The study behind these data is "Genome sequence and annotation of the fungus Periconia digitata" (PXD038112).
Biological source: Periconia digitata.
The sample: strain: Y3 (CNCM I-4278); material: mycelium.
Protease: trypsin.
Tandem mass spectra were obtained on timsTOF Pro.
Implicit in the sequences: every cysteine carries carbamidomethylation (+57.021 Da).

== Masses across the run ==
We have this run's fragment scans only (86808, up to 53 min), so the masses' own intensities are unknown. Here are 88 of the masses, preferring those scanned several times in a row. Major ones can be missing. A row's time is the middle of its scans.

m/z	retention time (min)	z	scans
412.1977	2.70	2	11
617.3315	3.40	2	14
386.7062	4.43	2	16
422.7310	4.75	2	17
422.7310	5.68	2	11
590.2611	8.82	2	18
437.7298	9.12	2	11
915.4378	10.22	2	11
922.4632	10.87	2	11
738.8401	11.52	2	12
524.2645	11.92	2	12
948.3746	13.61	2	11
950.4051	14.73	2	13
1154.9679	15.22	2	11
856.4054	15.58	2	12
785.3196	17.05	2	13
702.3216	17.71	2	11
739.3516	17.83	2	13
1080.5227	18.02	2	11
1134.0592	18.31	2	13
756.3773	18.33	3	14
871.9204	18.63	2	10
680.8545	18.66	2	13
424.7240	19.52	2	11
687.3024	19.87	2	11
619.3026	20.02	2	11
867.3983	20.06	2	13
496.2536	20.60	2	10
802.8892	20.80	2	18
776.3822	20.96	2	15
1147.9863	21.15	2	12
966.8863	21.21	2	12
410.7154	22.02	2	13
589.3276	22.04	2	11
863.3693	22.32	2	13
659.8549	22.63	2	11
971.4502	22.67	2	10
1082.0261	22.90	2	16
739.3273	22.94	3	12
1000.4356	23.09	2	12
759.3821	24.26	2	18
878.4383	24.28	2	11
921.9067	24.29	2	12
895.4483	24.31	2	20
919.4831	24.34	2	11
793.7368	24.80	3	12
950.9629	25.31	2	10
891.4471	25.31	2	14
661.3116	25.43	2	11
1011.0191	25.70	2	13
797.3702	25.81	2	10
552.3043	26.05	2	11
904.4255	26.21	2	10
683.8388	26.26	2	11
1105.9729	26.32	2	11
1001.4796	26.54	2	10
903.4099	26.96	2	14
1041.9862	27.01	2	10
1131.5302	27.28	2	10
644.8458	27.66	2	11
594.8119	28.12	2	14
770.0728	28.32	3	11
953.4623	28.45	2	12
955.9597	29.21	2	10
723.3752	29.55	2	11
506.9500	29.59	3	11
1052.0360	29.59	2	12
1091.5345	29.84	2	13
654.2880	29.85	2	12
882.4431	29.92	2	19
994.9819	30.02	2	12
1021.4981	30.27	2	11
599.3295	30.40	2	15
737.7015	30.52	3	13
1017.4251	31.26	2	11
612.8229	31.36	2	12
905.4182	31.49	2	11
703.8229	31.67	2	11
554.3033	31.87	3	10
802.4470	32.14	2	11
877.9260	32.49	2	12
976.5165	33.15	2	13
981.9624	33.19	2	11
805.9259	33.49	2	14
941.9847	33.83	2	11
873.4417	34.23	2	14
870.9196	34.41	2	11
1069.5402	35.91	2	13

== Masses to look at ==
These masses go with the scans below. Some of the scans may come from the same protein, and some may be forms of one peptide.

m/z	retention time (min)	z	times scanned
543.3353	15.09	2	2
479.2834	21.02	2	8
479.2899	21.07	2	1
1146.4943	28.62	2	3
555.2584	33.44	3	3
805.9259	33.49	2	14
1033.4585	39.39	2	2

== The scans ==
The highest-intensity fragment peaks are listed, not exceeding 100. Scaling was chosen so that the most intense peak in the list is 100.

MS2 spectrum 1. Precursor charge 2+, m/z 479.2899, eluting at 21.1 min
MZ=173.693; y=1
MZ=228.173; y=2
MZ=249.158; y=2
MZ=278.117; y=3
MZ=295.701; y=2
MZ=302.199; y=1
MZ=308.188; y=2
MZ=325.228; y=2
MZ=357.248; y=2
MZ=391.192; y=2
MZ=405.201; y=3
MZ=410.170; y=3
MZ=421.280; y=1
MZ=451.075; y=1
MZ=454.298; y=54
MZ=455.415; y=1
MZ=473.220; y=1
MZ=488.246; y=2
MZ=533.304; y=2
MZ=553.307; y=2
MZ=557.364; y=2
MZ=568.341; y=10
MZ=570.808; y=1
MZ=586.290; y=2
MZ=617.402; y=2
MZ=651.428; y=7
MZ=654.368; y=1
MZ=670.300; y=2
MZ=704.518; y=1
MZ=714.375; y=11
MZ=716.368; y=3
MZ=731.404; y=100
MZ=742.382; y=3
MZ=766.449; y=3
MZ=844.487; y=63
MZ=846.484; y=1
Peptide: IIYNPPIK
Probability correct: 99%
Protein: quinol--cytochrome-c reductase (PDIGIT_LOCUS14914, A0A9W4UUI3)
Interpreted peaks:
y3+	357.25
y4+	454.30
y5+	568.34
y6+	731.40
y7+	844.49
y6-NH3+	714.38
internal IYN	391.19
internal IYNP	488.25

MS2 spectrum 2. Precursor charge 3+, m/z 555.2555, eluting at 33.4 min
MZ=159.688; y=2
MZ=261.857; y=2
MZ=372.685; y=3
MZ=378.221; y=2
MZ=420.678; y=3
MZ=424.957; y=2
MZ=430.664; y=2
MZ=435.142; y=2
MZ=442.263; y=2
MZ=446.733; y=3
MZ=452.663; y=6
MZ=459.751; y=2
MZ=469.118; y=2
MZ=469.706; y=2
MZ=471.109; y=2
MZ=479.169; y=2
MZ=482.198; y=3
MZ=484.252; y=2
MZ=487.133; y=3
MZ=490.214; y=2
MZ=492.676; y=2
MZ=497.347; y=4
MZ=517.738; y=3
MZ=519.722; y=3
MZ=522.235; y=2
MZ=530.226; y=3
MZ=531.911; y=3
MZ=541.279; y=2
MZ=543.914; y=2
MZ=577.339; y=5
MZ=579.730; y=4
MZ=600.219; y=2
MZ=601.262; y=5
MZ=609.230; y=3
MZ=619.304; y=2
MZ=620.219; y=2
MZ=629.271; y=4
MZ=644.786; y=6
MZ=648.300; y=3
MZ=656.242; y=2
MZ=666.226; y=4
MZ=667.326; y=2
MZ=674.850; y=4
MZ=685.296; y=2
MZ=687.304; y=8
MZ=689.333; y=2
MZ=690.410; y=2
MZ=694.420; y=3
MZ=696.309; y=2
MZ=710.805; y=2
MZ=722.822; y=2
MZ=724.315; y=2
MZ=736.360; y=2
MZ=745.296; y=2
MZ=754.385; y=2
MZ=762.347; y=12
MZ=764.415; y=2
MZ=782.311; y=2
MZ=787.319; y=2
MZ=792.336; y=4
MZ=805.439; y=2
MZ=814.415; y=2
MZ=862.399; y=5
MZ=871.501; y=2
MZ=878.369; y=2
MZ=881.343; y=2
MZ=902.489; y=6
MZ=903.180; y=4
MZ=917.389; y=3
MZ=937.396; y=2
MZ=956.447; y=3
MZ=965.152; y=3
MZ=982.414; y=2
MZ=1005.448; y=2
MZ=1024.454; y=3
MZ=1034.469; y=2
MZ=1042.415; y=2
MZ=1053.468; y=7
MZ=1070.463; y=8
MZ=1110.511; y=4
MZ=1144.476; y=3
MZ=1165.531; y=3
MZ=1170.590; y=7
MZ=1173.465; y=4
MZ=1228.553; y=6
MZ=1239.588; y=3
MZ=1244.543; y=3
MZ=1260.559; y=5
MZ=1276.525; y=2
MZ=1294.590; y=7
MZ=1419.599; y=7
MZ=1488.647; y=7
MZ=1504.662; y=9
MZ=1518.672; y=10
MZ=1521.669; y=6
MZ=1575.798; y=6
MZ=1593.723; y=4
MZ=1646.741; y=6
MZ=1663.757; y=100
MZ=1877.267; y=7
Peptide: not identified

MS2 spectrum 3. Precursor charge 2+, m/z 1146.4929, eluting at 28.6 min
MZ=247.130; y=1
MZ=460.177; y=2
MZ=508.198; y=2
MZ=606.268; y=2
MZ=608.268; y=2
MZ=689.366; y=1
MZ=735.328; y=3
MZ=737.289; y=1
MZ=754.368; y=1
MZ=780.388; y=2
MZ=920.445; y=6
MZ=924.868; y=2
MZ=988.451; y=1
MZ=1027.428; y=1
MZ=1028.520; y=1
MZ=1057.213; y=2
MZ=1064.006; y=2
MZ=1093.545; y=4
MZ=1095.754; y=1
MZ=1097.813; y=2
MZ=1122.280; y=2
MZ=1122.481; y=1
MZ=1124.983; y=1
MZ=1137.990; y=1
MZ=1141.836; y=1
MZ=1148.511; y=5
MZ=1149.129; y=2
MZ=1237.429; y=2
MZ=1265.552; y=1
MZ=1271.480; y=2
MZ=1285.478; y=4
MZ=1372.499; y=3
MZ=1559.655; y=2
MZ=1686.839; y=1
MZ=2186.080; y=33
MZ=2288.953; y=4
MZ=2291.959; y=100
Peptide: YDDLVEYEDETPASTSQMAK
Probability correct: 80%
Next best: something else - 20%
Protein: quinol--cytochrome-c reductase (PDIGIT_LOCUS14914, A0A9W4UUI3), if the peptide is right
Interpreted peaks:
y9+	920.45
y12+	1265.55
b5+	606.27
b6+	735.33
b8+	1027.43
b10+	1271.48
precursor-NH3++	1137.99
precursor+	2291.96

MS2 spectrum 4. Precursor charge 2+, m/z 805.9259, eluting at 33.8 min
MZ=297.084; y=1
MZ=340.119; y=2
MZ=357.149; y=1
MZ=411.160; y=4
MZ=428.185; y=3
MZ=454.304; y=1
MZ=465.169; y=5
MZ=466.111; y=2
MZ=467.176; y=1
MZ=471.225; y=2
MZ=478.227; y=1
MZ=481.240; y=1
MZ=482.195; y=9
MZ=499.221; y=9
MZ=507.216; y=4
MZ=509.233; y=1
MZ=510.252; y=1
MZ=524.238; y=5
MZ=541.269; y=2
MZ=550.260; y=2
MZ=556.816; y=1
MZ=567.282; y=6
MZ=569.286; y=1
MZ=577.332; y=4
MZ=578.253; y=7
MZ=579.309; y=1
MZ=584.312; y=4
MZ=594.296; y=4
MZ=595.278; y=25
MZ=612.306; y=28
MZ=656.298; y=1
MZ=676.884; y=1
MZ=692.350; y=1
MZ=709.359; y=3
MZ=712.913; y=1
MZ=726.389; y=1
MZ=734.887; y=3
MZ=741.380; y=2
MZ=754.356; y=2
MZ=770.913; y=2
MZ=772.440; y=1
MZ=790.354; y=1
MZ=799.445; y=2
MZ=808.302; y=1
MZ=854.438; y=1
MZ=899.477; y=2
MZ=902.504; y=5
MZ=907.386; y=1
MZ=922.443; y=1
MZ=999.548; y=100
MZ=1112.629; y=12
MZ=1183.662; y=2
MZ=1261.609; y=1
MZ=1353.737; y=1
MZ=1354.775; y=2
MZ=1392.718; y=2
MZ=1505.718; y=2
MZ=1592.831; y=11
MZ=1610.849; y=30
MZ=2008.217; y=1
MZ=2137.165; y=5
Peptide: AANNGALPPDLSLMVK
Probability correct: 90%
Protein: quinol--cytochrome-c reductase (PDIGIT_LOCUS14914, A0A9W4UUI3)
Interpreted peaks:
y5+	577.33
y8+	902.50
y9+	999.55
y10+	1112.63
y10++	556.82
y11+	1183.66
y14++	734.89
b5+	428.19
b6+	499.22
b7+	612.31
b8+	709.36
b5-NH3+	411.16
b6-NH3+	482.20
b7-H2O+	594.30
b7-NH3+	595.28
a6+	471.23
a7+	584.31
precursor+	1610.85
internal ANNG	357.15
internal PPDLS	510.25

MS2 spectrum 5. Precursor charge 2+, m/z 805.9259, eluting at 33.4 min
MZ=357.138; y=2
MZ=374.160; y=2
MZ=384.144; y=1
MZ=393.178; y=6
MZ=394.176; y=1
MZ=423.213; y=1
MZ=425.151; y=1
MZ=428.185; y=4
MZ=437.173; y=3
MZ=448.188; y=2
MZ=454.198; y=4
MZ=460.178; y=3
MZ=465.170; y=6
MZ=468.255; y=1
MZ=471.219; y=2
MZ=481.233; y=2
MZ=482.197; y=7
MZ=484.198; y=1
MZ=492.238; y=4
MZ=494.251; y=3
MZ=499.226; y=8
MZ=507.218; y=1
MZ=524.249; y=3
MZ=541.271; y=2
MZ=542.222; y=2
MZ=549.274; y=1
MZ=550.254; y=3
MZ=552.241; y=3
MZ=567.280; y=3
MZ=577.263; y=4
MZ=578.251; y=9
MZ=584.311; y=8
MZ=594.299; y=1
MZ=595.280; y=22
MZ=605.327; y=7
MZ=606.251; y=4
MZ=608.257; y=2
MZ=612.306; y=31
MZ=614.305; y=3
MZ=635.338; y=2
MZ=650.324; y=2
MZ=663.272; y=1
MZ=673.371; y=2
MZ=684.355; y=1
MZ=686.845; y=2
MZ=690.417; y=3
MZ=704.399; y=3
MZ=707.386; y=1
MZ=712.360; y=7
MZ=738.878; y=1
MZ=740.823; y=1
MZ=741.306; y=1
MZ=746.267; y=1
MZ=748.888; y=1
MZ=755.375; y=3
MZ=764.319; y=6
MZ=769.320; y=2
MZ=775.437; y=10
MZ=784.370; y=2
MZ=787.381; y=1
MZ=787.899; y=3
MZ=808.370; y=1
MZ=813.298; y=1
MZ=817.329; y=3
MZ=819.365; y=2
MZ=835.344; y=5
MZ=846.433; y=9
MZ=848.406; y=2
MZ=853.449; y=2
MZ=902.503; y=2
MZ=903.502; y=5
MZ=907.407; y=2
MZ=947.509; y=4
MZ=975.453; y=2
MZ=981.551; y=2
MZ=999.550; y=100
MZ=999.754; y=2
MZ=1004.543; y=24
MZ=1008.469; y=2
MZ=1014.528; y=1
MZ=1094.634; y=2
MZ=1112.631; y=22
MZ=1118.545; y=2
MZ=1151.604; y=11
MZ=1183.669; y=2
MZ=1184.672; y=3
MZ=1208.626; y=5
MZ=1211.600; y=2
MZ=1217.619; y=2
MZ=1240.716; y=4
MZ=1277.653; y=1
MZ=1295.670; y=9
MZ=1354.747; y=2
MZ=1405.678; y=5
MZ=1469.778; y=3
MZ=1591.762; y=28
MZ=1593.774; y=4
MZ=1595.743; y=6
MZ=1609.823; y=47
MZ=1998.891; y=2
Same precursor as scan 4 and at about the same time. Recurring here: that scan's b5+, b6+, b7+, y8+, y9+, y10+ and y11+.
Peptide: AANNGALPPDLSLMVK
Probability correct: 90%
Protein: quinol--cytochrome-c reductase (PDIGIT_LOCUS14914, A0A9W4UUI3)
Interpreted peaks:
y6+	690.42
y8+	902.50
y9+	999.55
y10+	1112.63
y11+	1183.67
y13+	1354.75
b5+	428.19
b6+	499.23
b7+	612.31
y9-H2O+	981.55
y10-H2O+	1094.63
b6-NH3+	482.20
b7-H2O+	594.30
b7-NH3+	595.28
b13-NH3+	1217.62
a7+	584.31
y11+ iso1	1184.67
Probably mixed in: DAQSGFGTAAVIVMDK/2 at m/z 805.39, with y3+ 393.18, y5+ 605.33, b6+ 606.25, b7+ 663.27, y6+ 704.40, b8+ 764.32, y7+ 775.44, y10+ 1004.54, b12+ 1118.55, y11+ 1151.60, y12+ 1208.63

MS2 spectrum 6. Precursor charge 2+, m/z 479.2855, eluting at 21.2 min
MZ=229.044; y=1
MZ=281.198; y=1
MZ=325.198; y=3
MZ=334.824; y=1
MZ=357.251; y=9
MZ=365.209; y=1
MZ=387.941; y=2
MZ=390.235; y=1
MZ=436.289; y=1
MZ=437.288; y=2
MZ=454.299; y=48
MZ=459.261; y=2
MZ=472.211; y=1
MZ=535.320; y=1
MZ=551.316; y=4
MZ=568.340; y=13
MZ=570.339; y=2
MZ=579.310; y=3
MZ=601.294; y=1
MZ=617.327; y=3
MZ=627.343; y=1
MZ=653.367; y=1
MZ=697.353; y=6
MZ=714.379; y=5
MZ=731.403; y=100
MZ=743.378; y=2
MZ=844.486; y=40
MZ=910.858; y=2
Same precursor as scan 1 and at about the same time. Recurring here: scan 1's y3+, y4+, y5+, y6+ and y7+.
Peptide: IIYNPPIK
Probability correct: 99%
Protein: quinol--cytochrome-c reductase (PDIGIT_LOCUS14914, A0A9W4UUI3)
Interpreted peaks:
y3+	357.25
y4+	454.30
y5+	568.34
y6+	731.40
y7+	844.49
b3+	390.24
y4-H2O+	436.29
y5-NH3+	551.32
y6-NH3+	714.38

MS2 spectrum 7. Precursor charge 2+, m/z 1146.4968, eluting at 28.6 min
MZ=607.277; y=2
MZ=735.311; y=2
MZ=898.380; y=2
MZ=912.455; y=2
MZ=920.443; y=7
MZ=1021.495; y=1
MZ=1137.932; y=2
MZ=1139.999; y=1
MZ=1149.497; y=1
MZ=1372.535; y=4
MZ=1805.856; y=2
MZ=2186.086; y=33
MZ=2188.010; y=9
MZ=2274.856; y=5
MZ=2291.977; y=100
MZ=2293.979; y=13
Peptide: YDDLVEYEDETPASTSQMAK
Probability correct: 60%
Next best: something else - 40%
Protein: quinol--cytochrome-c reductase (PDIGIT_LOCUS14914, A0A9W4UUI3), if the peptide is right
Interpreted peaks:
y9+	920.44
y10+	1021.50
b6+	735.31
b7+	898.38
b11+	1372.54
precursor+	2291.98

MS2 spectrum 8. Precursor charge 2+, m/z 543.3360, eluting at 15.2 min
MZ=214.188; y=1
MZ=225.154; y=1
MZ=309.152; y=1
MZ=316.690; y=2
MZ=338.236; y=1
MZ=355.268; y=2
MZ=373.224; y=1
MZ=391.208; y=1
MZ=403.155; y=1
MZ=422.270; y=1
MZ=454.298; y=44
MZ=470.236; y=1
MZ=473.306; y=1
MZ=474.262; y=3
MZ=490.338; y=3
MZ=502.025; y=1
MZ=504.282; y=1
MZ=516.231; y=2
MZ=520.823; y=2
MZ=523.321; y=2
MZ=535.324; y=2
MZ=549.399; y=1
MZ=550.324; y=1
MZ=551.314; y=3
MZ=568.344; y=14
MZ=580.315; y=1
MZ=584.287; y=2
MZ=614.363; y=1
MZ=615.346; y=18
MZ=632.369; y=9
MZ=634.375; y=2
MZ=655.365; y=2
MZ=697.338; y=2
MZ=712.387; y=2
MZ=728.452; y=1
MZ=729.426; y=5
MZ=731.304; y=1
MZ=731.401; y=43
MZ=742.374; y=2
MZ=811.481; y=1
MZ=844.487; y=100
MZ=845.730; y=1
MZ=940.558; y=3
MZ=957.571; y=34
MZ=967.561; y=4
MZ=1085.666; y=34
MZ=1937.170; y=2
Against scan 1, this peptide measures about 128.09 Da heavier. The peaks in common include scan 1's y4+, y5+, y6+ and y7+.
Peptide: KIIYNPPIK
Probability correct: 99%
Protein: quinol--cytochrome-c reductase (PDIGIT_LOCUS14914, A0A9W4UUI3)
Interpreted peaks:
y4+	454.30
y5+	568.34
y6+	731.40
y7+	844.49
y8+	957.57
b3+	355.27
b5+	632.37
b5++	316.69
b6+	729.43
y5-NH3+	551.31
b2-NH3+	225.15
b3-NH3+	338.24
b5-H2O+	614.36
b5-NH3+	615.35
a2+	214.19
precursor+	1085.67
internal NPP	309.15
internal IIYN	504.28

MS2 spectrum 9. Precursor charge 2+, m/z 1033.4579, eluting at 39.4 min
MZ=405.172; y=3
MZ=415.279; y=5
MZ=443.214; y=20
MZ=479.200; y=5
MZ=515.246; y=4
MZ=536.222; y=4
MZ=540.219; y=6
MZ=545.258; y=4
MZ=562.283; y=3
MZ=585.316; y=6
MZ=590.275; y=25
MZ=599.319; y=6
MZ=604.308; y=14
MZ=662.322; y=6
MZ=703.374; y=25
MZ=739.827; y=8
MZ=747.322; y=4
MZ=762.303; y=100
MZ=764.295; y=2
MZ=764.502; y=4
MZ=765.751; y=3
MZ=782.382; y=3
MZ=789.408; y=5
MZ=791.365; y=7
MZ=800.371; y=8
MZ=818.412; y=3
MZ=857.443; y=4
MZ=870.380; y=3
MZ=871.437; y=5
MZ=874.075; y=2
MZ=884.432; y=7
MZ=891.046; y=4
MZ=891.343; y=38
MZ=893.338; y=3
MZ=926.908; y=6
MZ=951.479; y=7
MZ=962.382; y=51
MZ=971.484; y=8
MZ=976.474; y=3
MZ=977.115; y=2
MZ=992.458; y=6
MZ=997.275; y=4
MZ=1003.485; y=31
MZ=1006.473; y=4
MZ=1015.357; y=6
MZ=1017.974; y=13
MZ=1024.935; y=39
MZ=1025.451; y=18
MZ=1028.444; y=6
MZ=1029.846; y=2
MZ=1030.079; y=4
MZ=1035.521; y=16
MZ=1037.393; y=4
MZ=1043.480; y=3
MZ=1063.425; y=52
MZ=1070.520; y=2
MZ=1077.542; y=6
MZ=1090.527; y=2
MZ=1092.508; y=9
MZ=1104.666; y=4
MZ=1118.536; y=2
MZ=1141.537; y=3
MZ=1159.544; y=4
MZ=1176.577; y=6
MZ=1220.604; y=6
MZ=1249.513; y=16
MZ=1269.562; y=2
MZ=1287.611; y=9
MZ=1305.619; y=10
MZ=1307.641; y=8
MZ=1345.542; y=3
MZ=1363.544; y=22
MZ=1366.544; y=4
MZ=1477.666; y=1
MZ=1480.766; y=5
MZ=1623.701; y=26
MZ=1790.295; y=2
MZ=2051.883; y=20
Peptide: DVVEFLNWTAEPEMDDR
Probability correct: 99%
Protein: quinol--cytochrome-c reductase (PDIGIT_LOCUS14914, A0A9W4UUI3)
Interpreted peaks:
y3+	405.17
y4+	536.22
y6+	762.30
y7+	891.34
y8+	962.38
y9+	1063.43
y10+	1249.51
y11+	1363.54
y13+	1623.70
b4+	443.21
b5+	590.28
b6+	703.37
b8+	1003.49
y11-H2O+	1345.54
b7-NH3+	800.37
b11-NH3+	1287.61
a5+	562.28
precursor-NH3++	1024.94

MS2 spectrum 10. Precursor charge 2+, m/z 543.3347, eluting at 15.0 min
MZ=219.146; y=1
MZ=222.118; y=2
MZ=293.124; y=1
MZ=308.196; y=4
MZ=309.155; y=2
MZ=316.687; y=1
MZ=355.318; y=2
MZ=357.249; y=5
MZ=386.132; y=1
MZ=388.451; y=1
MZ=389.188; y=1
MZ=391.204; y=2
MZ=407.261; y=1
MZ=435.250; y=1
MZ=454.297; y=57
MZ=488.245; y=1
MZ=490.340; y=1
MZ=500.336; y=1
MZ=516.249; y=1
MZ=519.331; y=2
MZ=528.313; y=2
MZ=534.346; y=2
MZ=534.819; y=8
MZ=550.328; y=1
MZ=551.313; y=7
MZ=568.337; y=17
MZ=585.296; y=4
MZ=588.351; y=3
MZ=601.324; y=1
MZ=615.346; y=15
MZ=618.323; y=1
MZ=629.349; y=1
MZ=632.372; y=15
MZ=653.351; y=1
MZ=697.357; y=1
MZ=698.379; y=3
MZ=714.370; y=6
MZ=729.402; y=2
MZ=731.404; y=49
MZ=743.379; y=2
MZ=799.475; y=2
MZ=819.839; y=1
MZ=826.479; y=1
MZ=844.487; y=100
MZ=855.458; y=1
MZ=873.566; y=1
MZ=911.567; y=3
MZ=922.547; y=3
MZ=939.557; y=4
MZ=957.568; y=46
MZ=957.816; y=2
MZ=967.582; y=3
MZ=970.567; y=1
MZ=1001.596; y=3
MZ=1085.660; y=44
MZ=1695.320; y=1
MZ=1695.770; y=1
Same precursor as scan 8 and at about the same time. The peaks in common include that scan's b5+, b5++, y4+, y5+, y6+, y7+ and y8+.
Peptide: KIIYNPPIK
Probability correct: 99%
Protein: quinol--cytochrome-c reductase (PDIGIT_LOCUS14914, A0A9W4UUI3)
Interpreted peaks:
y3+	357.25
y4+	454.30
y5+	568.34
y6+	731.40
y7+	844.49
y8+	957.57
b5+	632.37
b5++	316.69
b7+	826.48
b8+	939.56
y5-NH3+	551.31
y6-NH3+	714.37
b5-NH3+	615.35
b8-NH3+	922.55
a8+	911.57
precursor-NH3++	534.82
precursor+	1085.66
internal PPI	308.20
internal NPP	309.16
internal IYNP	488.25

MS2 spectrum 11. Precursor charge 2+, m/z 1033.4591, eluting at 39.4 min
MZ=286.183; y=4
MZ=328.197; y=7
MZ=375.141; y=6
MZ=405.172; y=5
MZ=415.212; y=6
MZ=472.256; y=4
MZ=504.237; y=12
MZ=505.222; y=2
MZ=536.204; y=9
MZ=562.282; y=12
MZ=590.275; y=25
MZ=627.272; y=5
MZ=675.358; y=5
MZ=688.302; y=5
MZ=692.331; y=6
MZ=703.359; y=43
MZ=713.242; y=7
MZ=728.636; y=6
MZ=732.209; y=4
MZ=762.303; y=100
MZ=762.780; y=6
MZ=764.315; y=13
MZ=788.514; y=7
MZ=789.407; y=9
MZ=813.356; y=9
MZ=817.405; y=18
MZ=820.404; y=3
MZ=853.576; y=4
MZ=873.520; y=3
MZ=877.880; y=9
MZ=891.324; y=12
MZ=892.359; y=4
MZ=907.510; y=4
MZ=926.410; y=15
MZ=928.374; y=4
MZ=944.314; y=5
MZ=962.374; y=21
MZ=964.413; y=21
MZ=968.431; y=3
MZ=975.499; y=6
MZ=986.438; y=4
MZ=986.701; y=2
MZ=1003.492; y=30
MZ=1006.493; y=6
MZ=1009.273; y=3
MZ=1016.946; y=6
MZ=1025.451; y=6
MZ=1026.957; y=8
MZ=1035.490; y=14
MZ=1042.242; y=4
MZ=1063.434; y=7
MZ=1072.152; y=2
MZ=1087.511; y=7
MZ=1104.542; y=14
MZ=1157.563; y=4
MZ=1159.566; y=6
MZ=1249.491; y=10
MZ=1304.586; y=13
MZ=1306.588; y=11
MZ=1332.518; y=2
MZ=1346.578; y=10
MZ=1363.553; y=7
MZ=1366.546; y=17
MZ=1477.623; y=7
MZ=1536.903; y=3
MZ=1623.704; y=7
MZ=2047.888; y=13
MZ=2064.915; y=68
The same precursor as scan 9 and at about the same time. Recurring here: that scan's b8+, y3+, y6+, y8+, y9+, y10+, y11+ and y13+.
Peptide: DVVEFLNWTAEPEMDDR
Probability correct: 99%
Protein: quinol--cytochrome-c reductase (PDIGIT_LOCUS14914, A0A9W4UUI3)
Interpreted peaks:
y3+	405.17
y4+	536.20
y6+	762.30
y8+	962.37
y9+	1063.43
y10+	1249.49
y11+	1363.55
y13+	1623.70
y15++	926.41
b5+	590.28
b6+	703.36
b7+	817.41
b8+	1003.49
b9+	1104.54
b9-NH3+	1087.51
b10-H2O+	1157.56
a5+	562.28
a7+	789.41

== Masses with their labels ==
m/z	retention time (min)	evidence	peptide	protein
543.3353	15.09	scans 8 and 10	KIIYNPPIK	quinol--cytochrome-c reductase (A0A9W4UUI3)
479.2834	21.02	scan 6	IIYNPPIK	quinol--cytochrome-c reductase (A0A9W4UUI3)
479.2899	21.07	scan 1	IIYNPPIK	quinol--cytochrome-c reductase (A0A9W4UUI3)
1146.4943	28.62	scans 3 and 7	YDDLVEYEDETPASTSQMAK (uncertain)	quinol--cytochrome-c reductase (A0A9W4UUI3), if the peptide is right
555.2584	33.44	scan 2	not assigned	-
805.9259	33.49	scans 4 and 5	AANNGALPPDLSLMVK	quinol--cytochrome-c reductase (A0A9W4UUI3)
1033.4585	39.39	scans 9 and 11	DVVEFLNWTAEPEMDDR	quinol--cytochrome-c reductase (A0A9W4UUI3)

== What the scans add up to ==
- Scans 1, 4, 5, 6, 8, 9, 10 and 11: 4 peptides of quinol--cytochrome-c reductase (PDIGIT_LOCUS14914, A0A9W4UUI3). These scans cover residues 179-194, 262-278 and 311-319 of its 333 residues. Scans 3 and 7 may belong here too.